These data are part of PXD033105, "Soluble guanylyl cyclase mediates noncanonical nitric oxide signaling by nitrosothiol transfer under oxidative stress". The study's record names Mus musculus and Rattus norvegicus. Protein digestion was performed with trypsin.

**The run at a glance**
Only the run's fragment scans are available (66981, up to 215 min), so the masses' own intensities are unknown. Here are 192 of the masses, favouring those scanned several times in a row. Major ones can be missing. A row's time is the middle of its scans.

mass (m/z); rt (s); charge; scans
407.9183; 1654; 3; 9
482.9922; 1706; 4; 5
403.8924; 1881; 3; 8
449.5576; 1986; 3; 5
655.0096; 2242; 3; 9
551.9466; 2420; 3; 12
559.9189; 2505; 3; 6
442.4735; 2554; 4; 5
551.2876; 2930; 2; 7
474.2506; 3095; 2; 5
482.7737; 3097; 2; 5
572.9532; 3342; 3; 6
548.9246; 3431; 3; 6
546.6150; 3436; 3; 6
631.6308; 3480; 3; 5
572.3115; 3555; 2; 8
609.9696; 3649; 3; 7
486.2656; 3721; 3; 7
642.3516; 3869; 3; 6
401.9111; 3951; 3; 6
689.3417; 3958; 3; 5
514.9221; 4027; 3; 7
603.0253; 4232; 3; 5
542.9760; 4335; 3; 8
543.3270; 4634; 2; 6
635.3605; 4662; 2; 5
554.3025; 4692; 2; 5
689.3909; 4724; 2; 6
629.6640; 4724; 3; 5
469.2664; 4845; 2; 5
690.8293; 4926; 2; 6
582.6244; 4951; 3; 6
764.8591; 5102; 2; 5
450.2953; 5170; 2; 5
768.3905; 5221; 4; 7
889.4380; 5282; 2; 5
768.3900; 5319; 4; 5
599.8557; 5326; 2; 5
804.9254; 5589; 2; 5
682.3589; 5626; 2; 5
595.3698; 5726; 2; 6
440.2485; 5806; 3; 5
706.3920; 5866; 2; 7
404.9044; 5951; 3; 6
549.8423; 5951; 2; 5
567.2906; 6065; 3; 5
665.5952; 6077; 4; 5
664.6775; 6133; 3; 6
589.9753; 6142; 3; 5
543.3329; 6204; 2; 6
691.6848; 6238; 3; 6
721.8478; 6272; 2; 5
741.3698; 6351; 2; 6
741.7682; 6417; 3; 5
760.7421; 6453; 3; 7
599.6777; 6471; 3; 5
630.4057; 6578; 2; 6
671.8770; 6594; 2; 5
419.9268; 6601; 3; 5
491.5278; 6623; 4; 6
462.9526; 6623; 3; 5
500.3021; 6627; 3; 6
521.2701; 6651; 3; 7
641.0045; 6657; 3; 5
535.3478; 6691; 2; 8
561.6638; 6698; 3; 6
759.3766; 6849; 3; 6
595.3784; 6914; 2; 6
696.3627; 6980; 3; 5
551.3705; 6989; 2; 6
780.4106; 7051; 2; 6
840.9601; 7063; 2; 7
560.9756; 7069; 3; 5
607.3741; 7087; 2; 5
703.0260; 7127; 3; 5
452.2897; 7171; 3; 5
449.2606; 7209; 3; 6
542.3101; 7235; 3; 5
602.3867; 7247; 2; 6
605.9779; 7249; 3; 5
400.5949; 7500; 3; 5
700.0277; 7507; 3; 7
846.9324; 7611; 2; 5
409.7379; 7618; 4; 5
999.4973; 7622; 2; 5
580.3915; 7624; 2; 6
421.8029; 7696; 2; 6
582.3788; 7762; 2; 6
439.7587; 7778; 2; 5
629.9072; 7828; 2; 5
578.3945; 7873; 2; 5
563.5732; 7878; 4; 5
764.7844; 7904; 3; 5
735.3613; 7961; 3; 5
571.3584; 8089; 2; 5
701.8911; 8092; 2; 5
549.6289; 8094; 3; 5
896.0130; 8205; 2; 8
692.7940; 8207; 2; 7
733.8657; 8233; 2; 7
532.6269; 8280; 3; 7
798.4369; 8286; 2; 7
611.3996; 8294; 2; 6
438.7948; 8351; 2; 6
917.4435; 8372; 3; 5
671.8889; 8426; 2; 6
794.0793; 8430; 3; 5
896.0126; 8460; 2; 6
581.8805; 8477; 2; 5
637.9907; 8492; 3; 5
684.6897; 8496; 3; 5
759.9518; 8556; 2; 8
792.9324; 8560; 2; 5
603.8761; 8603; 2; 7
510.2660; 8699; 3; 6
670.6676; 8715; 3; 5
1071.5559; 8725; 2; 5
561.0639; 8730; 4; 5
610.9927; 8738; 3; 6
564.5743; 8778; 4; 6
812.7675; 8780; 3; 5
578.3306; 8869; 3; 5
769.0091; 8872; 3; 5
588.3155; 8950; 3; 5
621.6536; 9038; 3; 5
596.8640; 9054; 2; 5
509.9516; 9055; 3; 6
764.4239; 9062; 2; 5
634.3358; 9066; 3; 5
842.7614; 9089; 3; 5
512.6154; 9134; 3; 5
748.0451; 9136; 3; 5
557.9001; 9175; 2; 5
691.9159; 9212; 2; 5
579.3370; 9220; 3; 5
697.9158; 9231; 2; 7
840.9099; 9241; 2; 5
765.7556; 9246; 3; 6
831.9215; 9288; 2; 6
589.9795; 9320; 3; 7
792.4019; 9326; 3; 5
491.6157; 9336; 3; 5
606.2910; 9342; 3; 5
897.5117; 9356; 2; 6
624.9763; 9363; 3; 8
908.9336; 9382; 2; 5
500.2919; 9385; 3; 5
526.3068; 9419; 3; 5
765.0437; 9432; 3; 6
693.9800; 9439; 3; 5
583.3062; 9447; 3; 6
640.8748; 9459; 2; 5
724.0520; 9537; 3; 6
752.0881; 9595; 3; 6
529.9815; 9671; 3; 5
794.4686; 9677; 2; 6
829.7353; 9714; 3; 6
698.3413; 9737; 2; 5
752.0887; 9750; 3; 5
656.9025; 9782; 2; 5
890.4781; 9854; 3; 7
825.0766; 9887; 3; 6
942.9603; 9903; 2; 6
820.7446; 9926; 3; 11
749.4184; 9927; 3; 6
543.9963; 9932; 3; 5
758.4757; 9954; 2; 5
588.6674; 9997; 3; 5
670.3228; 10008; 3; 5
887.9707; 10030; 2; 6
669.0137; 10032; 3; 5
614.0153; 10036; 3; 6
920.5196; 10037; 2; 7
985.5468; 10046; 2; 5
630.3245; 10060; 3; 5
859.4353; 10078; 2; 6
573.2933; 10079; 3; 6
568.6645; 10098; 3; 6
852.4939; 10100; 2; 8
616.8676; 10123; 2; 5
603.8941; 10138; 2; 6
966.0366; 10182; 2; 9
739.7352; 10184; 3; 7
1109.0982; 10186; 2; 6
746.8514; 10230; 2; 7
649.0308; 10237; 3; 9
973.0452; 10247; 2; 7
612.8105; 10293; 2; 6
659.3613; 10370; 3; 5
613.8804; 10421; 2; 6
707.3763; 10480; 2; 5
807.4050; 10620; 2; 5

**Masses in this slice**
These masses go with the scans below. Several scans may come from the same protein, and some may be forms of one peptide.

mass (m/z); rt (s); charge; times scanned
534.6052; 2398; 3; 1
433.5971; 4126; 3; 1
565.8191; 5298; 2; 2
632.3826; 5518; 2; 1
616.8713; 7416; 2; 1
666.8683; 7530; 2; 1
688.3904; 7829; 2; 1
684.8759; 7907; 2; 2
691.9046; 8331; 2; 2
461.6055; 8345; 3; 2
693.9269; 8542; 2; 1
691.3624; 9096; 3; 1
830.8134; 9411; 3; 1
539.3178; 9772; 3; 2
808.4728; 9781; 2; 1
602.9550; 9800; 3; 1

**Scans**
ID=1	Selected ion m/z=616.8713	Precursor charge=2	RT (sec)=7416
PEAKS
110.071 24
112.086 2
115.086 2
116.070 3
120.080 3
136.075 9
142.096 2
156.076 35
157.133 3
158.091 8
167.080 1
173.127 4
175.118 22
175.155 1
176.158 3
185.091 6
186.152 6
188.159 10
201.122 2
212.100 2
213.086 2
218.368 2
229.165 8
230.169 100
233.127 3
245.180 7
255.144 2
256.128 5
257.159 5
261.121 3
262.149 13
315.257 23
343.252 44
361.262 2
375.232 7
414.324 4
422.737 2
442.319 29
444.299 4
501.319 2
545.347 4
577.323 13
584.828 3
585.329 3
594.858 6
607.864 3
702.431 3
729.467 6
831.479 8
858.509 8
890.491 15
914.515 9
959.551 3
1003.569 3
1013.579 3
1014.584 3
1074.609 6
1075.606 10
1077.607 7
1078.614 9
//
Peptide: (+229.16)-ITTAIETVR
Posterior probability: 0.99
Protein: Transcobalamin-2 (Tcn2, Q9R0D6, Rattus norvegicus)
Explained peaks:
y1 175.12
y3 375.23
y8 890.49
b1 343.25
b2 444.30
b3 545.35
b5 729.47
b6 858.51
b7 959.55
y1-17 158.09
y2-17 257.16
a1 315.26
p-18(2+) 607.86
imm R-17 112.09
cleaved tag 230.17

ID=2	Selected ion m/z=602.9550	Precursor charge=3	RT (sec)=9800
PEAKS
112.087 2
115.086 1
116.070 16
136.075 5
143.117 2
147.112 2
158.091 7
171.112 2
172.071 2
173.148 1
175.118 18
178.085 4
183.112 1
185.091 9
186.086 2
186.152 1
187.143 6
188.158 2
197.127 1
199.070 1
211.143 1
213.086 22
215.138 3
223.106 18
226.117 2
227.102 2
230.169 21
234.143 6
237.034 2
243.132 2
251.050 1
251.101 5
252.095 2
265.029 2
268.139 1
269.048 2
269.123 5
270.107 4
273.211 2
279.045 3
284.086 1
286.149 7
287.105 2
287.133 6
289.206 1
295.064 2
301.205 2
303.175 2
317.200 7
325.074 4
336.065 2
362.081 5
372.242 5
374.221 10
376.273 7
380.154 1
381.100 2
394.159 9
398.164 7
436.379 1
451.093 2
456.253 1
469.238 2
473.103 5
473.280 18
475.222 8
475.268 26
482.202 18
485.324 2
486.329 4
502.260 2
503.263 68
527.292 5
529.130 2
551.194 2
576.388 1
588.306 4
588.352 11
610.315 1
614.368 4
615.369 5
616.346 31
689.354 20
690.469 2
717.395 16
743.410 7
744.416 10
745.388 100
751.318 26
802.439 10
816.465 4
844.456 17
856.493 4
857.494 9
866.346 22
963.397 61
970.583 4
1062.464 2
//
Peptide: (+229.16)-SGELEVPDC(+45.99)EGLQR
Posterior probability: 0.99
Protein: Protein spinster homolog 1 (Spns1, Q2YDU8, Rattus norvegicus)
Explained peaks:
y1 175.12
y2 303.18
y4 473.28
y6 751.32
y7 866.35
y8 963.40
y8(2+) 482.20
y9 1062.46
b1 317.20
b2 374.22
b3 503.26
b4 616.35
b5 745.39
b6 844.46
y1-17 158.09
y2-17 286.15
y4-17 456.25
a1 289.21
a3 475.27
a4 588.35
a5 717.40
a6 816.47
internal-GL-28 143.12
internal-GL 171.11
internal-PD-28 185.09
internal-VP 197.13
internal-PD 213.09
internal-EL-28 215.14
internal-DC(+45.99)-28 237.03
internal-EL 243.13
internal-C(+45.99)E-28 251.05
internal-DC(+45.99) 265.03
internal-C(+45.99)E 279.05
internal-C(+45.99)EG 336.07
internal-PDC(+45.99) 362.08
internal-DC(+45.99)EG 451.09
imm R-17 112.09
cleaved tag 230.17

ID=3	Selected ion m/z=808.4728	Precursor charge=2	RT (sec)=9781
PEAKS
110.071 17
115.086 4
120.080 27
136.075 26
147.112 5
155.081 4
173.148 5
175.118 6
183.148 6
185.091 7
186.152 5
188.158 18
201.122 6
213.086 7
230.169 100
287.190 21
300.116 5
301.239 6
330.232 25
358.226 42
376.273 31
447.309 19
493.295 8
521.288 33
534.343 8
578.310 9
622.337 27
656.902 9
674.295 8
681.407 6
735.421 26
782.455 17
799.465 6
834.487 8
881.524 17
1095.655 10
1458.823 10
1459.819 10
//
Peptide: (+229.16)-GAYTLVTFSAK(+229.16)
Posterior probability: 0.99
Protein: Lysosomal alpha-glucosidase (Gaa, Q6P7A9, Rattus norvegicus)
Explained peaks:
y1 376.27
y2 447.31
y3 534.34
y4 681.41
y5 782.46
y6 881.52
y8 1095.66
b1 287.19
b2 358.23
b3 521.29
b4 622.34
b5 735.42
b6 834.49
a2 330.23
a3 493.30
p-18(2+) 799.47
internal-VT 201.12
imm F 120.08
imm Y 136.08
cleaved tag 230.17

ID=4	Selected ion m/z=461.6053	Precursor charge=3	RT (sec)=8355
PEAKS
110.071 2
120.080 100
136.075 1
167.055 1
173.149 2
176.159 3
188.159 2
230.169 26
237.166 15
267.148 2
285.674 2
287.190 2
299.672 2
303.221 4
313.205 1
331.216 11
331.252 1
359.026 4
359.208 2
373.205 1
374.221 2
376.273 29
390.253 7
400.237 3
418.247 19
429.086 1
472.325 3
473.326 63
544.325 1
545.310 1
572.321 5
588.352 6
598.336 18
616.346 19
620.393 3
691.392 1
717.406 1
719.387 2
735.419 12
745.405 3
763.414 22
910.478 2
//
Peptide: (+229.16)-TSPTFFPK(+229.16)
Posterior probability: 0.99
Protein: Lysosomal alpha-glucosidase (Gaa, Q6P7A9, Rattus norvegicus)
Explained peaks:
y1 376.27
y2 473.33
y2(2+) 237.17
y3 620.39
b1 331.22
b2 418.25
b4 616.35
b5 763.41
b6 910.48
b2-18 400.24
b4-18 598.34
b5-18 745.41
a1 303.22
a2 390.25
a4 588.35
a5 735.42
imm F 120.08
cleaved tag 230.17

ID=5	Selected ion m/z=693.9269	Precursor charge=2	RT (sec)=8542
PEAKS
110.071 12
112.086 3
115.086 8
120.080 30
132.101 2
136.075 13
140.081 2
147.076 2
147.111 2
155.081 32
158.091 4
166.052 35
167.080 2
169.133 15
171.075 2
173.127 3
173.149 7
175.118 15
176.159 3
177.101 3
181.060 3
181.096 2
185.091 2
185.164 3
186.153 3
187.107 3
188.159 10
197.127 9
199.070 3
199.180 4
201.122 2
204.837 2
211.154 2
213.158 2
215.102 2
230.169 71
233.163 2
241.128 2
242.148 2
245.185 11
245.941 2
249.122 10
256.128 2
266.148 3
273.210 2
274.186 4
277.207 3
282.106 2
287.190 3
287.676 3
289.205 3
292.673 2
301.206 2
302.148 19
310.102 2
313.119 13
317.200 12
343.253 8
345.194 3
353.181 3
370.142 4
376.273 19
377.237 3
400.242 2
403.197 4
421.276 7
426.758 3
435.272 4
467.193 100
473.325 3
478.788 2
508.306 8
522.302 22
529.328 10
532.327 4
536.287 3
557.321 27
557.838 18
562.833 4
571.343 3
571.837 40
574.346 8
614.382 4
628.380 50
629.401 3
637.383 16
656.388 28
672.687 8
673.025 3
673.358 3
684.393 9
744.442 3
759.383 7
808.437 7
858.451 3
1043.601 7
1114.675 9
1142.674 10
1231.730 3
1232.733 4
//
Peptide: (+229.16)-STRVPVSSVLI
Posterior probability: 0.98
Protein: Protein spinster homolog 1 (Spns1, Q2YDU8, Rattus norvegicus)
Explained peaks:
y1 132.10
y2 245.19
b1 317.20
b3 574.35
b6(2+) 435.27
b7(2+) 478.79
b8 1043.60
b8(2+) 522.30
b9 1142.67
b9(2+) 571.84
b10(2+) 628.38
b2-18 400.24
b3-17 557.32
b4-17 656.39
b6-17(2+) 426.76
b9-18(2+) 562.83
a1 289.21
a9 1114.68
imm R-17 112.09
cleaved tag 230.17

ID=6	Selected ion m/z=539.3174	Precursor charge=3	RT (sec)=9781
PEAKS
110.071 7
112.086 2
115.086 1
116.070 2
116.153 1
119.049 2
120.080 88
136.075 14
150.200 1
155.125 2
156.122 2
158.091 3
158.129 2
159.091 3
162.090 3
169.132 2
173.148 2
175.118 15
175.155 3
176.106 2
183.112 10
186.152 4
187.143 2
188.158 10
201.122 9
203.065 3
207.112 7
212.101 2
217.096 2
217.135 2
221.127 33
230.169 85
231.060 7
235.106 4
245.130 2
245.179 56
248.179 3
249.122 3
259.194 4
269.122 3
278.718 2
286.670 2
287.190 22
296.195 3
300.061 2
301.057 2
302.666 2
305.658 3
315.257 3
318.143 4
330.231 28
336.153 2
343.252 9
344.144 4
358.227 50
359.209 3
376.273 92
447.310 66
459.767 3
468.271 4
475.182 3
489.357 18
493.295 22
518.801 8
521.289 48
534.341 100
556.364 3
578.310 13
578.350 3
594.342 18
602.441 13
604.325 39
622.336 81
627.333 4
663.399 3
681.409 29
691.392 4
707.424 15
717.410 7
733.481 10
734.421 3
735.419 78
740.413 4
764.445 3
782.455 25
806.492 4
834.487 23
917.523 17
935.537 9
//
The same neutral mass as scan 3, at another charge and at about the same time. Shared peaks include scan 3's b4, b5, b6, y1, y2, y3, y4 and y5.
Peptide: (+229.16)-GAYTLVTFSAK(+229.16)
Posterior probability: 0.99
Protein: Lysosomal alpha-glucosidase (Gaa, Q6P7A9, Rattus norvegicus)
Explained peaks:
y1 376.27
y2 447.31
y3 534.34
y4 681.41
y5 782.46
b1 287.19
b2 358.23
b3 521.29
b4 622.34
b5 735.42
b6 834.49
b7 935.54
y4-18 663.40
y5-18 764.45
b4-18 604.33
b5-18 717.41
b7-18 917.52
a1 259.19
a2 330.23
a3 493.30
a4 594.34
a5 707.42
a6 806.49
internal-VT-18 183.11
internal-VT 201.12
internal-AY-28 207.11
internal-TF-28 221.13
internal-AY 235.11
internal-TF 249.12
internal-AYT-18 318.14
internal-AYT 336.15
imm F 120.08
imm Y 136.08
cleaved tag 230.17

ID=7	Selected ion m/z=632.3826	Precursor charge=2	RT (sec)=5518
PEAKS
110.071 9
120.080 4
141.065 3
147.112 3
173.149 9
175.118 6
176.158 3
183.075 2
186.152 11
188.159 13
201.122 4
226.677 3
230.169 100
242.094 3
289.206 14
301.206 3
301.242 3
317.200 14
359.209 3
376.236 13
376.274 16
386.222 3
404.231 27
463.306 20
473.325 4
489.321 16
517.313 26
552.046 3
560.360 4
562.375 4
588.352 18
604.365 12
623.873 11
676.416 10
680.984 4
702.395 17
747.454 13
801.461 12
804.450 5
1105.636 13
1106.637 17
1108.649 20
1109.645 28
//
Peptide: (+229.16)-SSLANVSK(+229.16)
Posterior probability: 0.99
Protein: Ribosomal RNA-processing protein 8 (Rrp8, Q5U4F0, Rattus norvegicus)
Explained peaks:
y1 376.27
y2 463.31
y3 562.38
y4 676.42
y5 747.45
b1 317.20
b2 404.23
b3 517.31
b4 588.35
b5 702.40
b6 801.46
b2-18 386.22
a1 289.21
a2 376.24
a3 489.32
a4 560.36
p-17(2+) 623.87
internal-SL 201.12
cleaved tag 230.17

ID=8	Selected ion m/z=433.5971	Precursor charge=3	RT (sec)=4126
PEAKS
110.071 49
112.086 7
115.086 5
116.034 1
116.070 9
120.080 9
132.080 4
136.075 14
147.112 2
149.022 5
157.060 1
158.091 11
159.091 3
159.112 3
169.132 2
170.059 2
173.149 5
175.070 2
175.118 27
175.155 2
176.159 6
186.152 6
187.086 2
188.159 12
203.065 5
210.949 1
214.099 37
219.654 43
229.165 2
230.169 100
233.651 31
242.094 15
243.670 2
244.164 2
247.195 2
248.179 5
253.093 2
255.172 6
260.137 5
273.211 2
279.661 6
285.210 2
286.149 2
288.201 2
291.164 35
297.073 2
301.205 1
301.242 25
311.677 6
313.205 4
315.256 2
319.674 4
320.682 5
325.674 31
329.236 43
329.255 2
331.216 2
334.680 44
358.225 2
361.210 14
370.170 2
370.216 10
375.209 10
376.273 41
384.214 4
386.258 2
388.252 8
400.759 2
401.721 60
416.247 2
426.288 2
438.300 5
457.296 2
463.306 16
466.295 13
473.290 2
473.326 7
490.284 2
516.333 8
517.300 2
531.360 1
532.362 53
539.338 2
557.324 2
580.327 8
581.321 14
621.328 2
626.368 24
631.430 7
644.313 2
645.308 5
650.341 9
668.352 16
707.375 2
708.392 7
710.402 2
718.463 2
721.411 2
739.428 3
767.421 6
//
Peptide: (+229.16)-VHDSVVGK(+229.16)
Posterior probability: 0.99
Protein: Transcobalamin-2 (Tcn2, Q9R0D6, Rattus norvegicus)
Explained peaks:
y1 376.27
y3 532.36
y4 631.43
y5 718.46
b1 329.24
b2 466.30
b2(2+) 233.65
b3 581.32
b3(2+) 291.16
b4 668.35
b4(2+) 334.68
b5 767.42
b5(2+) 384.21
b4-18 650.34
b4-18(2+) 325.67
b5-18(2+) 375.21
a1 301.24
a2 438.30
a5 739.43
internal-DS-28 175.07
internal-DS 203.07
internal-HD 253.09
imm H 110.07
cleaved tag 230.17

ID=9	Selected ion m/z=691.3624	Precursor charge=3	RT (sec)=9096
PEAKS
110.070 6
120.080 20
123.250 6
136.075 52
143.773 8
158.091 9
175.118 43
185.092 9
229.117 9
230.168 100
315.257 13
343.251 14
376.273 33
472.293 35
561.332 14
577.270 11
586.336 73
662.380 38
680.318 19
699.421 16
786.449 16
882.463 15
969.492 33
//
Peptide: (+229.16)-LENLSSTESGYTATLTR
Posterior probability: 0.90
Protein: Lysosomal alpha-glucosidase (Gaa, Q6P7A9, Rattus norvegicus)
Explained peaks:
y1 175.12
y5 561.33
y6 662.38
y8 882.46
y9 969.49
b1 343.25
b2 472.29
b3 586.34
b4 699.42
b5 786.45
y1-17 158.09
a1 315.26
imm Y 136.08
cleaved tag 230.17

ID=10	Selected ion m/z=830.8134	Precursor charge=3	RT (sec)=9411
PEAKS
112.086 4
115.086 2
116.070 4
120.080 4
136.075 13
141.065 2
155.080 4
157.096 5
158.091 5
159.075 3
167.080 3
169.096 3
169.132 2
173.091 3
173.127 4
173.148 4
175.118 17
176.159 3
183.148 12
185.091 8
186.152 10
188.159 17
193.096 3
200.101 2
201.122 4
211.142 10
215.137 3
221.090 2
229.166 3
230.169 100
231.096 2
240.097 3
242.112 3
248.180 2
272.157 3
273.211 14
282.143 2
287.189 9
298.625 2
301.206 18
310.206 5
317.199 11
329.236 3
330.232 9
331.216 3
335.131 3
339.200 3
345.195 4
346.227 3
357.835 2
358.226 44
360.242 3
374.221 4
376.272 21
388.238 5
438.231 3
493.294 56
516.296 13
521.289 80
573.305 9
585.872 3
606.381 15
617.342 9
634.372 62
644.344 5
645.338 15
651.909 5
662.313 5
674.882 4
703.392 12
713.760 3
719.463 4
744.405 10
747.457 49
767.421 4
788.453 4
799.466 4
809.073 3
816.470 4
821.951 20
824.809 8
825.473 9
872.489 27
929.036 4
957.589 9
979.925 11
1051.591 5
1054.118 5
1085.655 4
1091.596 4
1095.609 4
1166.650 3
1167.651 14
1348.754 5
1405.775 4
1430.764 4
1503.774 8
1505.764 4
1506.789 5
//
Peptide: (+229.16)-AGYIIPLQGPSLTTTESRK(+229.16)
Posterior probability: 0.99
Protein: Lysosomal alpha-glucosidase (Gaa, Q6P7A9, Rattus norvegicus)
Explained peaks:
y1 376.27
y3(2+) 310.21
y7 1051.59
y10 1348.75
y10(2+) 674.88
y11 1405.78
y11(2+) 703.39
y12(2+) 767.42
y14(2+) 872.49
y15(2+) 929.04
y18(2+) 1095.61
b1 301.21
b2 358.23
b3 521.29
b4 634.37
b5 747.46
b7 957.59
b8 1085.66
a1 273.21
a2 330.23
a3 493.29
a4 606.38
a5 719.46
p-18(3+) 824.81
internal-GP 155.08
internal-PS-28 157.10
internal-PS-18 167.08
internal-SL-28 173.13
internal-IP-28 183.15
internal-PS 185.09
internal-GY-28 193.10
internal-SL 201.12
internal-IP 211.14
internal-LT 215.14
internal-GY 221.09
internal-TE 231.10
internal-GPS 242.11
internal-PLQ 339.20
imm R-17 112.09
imm Y 136.08
cleaved tag 230.17

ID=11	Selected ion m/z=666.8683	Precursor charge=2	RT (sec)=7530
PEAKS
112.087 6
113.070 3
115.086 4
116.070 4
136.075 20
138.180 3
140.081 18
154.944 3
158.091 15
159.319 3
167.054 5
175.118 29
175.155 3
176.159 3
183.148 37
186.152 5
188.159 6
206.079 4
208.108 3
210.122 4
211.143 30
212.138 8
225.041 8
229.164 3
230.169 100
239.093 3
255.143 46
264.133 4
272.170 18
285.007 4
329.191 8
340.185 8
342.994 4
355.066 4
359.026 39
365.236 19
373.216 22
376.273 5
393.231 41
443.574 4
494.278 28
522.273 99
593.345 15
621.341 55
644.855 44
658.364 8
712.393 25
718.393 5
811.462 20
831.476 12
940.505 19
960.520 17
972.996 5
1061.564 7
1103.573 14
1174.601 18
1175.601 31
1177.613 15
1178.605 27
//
Peptide: (+229.16)-YEVPLETPR
Posterior probability: 0.99
Protein: Lysosomal alpha-glucosidase (Gaa, Q6P7A9, Rattus norvegicus)
Explained peaks:
y1 175.12
y2 272.17
y3 373.22
y6 712.39
y7 811.46
y8 940.51
b1 393.23
b2 522.27
b3 621.34
b4 718.39
b5 831.48
b6 960.52
b7 1061.56
y1-17 158.09
y2-17 255.14
a1 365.24
a2 494.28
a3 593.35
internal-PL-28 183.15
internal-PL 211.14
internal-PLE 340.19
imm R-17 112.09
imm Y 136.08
cleaved tag 230.17

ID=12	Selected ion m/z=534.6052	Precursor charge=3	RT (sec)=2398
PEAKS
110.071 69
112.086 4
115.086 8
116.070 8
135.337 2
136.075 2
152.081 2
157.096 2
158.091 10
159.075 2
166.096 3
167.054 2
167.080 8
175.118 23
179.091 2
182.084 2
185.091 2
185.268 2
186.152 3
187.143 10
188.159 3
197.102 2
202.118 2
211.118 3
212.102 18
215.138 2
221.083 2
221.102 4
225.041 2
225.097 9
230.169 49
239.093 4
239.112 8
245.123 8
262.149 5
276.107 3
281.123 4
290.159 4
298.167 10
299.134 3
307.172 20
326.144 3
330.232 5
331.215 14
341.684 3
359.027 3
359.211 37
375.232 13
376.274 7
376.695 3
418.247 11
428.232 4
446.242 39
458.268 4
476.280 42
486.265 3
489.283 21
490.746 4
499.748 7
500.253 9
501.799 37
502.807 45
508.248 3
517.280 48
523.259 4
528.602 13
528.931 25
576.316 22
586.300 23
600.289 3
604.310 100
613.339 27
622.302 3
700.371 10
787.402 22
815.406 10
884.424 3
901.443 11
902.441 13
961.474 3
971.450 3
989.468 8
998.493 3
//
Peptide: (+229.16)-ESASPNSSHTLSR
Posterior probability: 0.99
Protein: Ribosomal RNA-processing protein 8 (Rrp8, Q5U4F0, Rattus norvegicus)
Explained peaks:
y1 175.12
y2 262.15
y3 375.23
y4 476.28
y5 613.34
y5(2+) 307.17
y6 700.37
y7 787.40
y8 901.44
y9 998.49
y9(2+) 499.75
y12(2+) 622.30
b1 359.21
b2 446.24
b3 517.28
b4 604.31
b6 815.41
b7 902.44
b8 989.47
y1-17 158.09
y2-17 245.12
y4-18 458.27
y5-18(2+) 298.17
y6-18(2+) 341.68
y9-18(2+) 490.75
b2-18 428.23
b4-18 586.30
b7-18 884.42
b8-18 971.45
a1 331.22
a2 418.25
a3 489.28
a4 576.32
a8 961.47
p-18(3+) 528.60
p-17(3+) 528.93
internal-SP-28 157.10
internal-SA 159.08
internal-SP-18 167.08
internal-SP 185.09
internal-TL-28 187.14
internal-SH-28 197.10
internal-HT-28 211.12
internal-PN 212.10
internal-TL 215.14
internal-HT-18 221.10
internal-SH 225.10
internal-HT 239.11
internal-SPN-18 281.12
internal-SPN 299.13
internal-SHT 326.14
imm H 110.07
imm R-17 112.09
cleaved tag 230.17

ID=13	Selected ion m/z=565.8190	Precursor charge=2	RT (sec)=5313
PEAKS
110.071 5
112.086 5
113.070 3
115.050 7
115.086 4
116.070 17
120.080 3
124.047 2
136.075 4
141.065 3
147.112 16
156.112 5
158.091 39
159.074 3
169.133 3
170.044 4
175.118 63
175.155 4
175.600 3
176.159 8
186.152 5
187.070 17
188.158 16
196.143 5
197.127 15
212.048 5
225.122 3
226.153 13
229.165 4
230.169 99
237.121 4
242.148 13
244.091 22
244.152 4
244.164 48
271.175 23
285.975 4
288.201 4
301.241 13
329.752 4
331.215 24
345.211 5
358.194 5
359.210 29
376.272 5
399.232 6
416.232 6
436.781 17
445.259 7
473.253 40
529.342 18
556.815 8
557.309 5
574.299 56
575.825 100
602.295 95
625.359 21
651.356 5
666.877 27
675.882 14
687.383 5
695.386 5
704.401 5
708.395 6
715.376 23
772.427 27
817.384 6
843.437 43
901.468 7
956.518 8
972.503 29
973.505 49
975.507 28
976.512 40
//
Peptide: (+229.16)-EGGELQLR
Posterior probability: 0.99
Protein: Lysosomal alpha-glucosidase (Gaa, Q6P7A9, Rattus norvegicus)
Explained peaks:
y1 175.12
y2 288.20
y4 529.34
y7 772.43
b1 359.21
b2 416.23
b3 473.25
b4 602.30
b5 715.38
b6 843.44
b7 956.52
y1-17 158.09
y2-17 271.18
y3-17 399.23
a1 331.22
a3 445.26
a4 574.30
a5 687.38
p-18(2+) 556.82
p-17(2+) 557.31
internal-GGE 244.09
imm R-17 112.09
cleaved tag 230.17

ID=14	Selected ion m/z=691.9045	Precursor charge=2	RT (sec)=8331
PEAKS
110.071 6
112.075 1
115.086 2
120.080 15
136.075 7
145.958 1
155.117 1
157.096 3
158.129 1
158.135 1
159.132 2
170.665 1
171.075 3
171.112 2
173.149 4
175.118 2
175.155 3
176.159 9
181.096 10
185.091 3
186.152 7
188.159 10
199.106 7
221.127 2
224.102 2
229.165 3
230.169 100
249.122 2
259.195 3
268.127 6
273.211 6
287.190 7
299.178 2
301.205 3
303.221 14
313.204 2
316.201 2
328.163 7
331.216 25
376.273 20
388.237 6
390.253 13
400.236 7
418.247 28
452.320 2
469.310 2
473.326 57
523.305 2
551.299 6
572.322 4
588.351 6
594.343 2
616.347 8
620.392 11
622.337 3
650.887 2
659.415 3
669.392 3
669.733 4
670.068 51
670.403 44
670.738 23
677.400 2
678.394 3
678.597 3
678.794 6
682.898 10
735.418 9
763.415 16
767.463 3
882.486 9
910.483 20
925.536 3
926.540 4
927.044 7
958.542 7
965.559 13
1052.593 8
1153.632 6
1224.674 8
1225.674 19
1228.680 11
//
The same neutral mass as scan 4, at another charge and at about the same time. Recurring here: scan 4's b1, b2, b4, b5, b6, y1, y2 and y3.
Peptide: (+229.16)-TSPTFFPK(+229.16)
Posterior probability: 0.99
Protein: Lysosomal alpha-glucosidase (Gaa, Q6P7A9, Rattus norvegicus)
Explained peaks:
y1 376.27
y2 473.33
y3 620.39
y4 767.46
y6 965.56
y7 1052.59
b1 331.22
b2 418.25
b4 616.35
b5 763.42
b6 910.48
b2-18 400.24
a1 303.22
a2 390.25
a4 588.35
a5 735.42
a6 882.49
p-18(2+) 682.90
imm F 120.08
cleaved tag 230.17

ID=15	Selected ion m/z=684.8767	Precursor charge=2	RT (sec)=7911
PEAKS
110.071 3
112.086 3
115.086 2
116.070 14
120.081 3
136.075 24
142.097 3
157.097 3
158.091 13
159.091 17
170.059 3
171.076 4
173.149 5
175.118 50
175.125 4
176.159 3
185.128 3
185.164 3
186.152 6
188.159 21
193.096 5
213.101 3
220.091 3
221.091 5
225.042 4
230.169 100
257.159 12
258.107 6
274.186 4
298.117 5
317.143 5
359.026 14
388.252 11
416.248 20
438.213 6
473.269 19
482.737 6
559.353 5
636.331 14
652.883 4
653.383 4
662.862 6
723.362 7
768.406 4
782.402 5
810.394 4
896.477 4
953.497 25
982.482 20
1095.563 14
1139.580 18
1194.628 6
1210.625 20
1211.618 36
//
Peptide: (+229.16)-WGYSSTAIVR
Posterior probability: 0.99
Protein: Lysosomal alpha-glucosidase (Gaa, Q6P7A9, Rattus norvegicus)
Explained peaks:
y1 175.12
y2 274.19
y5 559.35
y8 896.48
y9 953.50
b1 416.25
b2 473.27
b3 636.33
b4 723.36
b5 810.39
b7 982.48
b8 1095.56
b9 1194.63
y1-17 158.09
y2-17 257.16
a1 388.25
a5 782.40
internal-AI 185.13
internal-GY-28 193.10
internal-GY 221.09
imm R-17 112.09
imm Y 136.08
imm W 159.09
cleaved tag 230.17

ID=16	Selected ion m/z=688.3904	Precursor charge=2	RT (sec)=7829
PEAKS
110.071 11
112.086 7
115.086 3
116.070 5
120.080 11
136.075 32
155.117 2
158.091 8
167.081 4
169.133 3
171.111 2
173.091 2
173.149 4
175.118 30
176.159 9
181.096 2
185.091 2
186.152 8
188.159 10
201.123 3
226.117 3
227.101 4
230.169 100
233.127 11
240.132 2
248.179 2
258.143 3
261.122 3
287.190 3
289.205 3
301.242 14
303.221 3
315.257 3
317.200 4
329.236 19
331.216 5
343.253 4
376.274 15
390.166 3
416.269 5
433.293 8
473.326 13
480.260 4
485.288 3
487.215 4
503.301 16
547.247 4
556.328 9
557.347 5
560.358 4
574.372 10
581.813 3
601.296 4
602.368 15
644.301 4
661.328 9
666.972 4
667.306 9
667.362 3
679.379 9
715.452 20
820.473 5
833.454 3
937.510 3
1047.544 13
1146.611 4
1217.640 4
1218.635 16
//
Peptide: (+229.16)-VSSVLPPYER
Posterior probability: 0.99
Protein: Transcobalamin-2 (Tcn2, Q9R0D6, Rattus norvegicus)
Explained peaks:
y1 175.12
y5 661.33
y9 1047.54
b1 329.24
b2 416.27
b3 503.30
b4 602.37
b5 715.45
y1-17 158.09
y4-17 547.25
y5-17 644.30
b3-18 485.29
a1 301.24
a4 574.37
p-18(2+) 679.38
internal-PYE 390.17
internal-PPYE 487.22
imm R-17 112.09
imm Y 136.08
cleaved tag 230.17

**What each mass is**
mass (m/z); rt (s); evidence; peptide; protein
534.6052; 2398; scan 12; (+229.16)-ESASPNSSHTLSR; Rrp8
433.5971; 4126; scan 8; (+229.16)-VHDSVVGK(+229.16); Tcn2
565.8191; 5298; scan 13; (+229.16)-EGGELQLR; Gaa
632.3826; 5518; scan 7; (+229.16)-SSLANVSK(+229.16); Rrp8
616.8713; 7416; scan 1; (+229.16)-ITTAIETVR; Tcn2
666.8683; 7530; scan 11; (+229.16)-YEVPLETPR; Gaa
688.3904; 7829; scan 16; (+229.16)-VSSVLPPYER; Tcn2
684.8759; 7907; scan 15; (+229.16)-WGYSSTAIVR; Gaa
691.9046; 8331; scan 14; (+229.16)-TSPTFFPK(+229.16); Gaa
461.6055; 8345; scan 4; (+229.16)-TSPTFFPK(+229.16); Gaa
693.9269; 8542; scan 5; (+229.16)-STRVPVSSVLI; Spns1
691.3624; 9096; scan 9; (+229.16)-LENLSSTESGYTATLTR; Gaa
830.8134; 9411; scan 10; (+229.16)-AGYIIPLQGPSLTTTESRK(+229.16); Gaa
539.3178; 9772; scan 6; (+229.16)-GAYTLVTFSAK(+229.16); Gaa
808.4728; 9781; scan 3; (+229.16)-GAYTLVTFSAK(+229.16); Gaa
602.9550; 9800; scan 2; (+229.16)-SGELEVPDC(+45.99)EGLQR; Spns1

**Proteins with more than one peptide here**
- Scans 1, 8 and 16: 3 peptides of Transcobalamin-2 (Tcn2, Q9R0D6, Rattus norvegicus). These scans cover residues 171-178, 222-230 and 336-345 of its 427 residues.
- Scans 2 and 5: 2 peptides of Protein spinster homolog 1 (Spns1, Q2YDU8, Rattus norvegicus). These scans cover residues 36-49 and 518-528 of its 528 residues.
- Scans 3, 4, 6, 9, 10, 11, 13, 14 and 15: 7 peptides of Lysosomal alpha-glucosidase (Gaa, Q6P7A9, Rattus norvegicus). These scans cover residues 138-162, 191-199, 376-385, 821-839, 872-882 and 896-903 of its 953 residues.
- Scans 7 and 12: 2 peptides of Ribosomal RNA-processing protein 8 (Rrp8, Q5U4F0, Rattus norvegicus). These scans cover residues 80-87 and 174-186 of its 457 residues.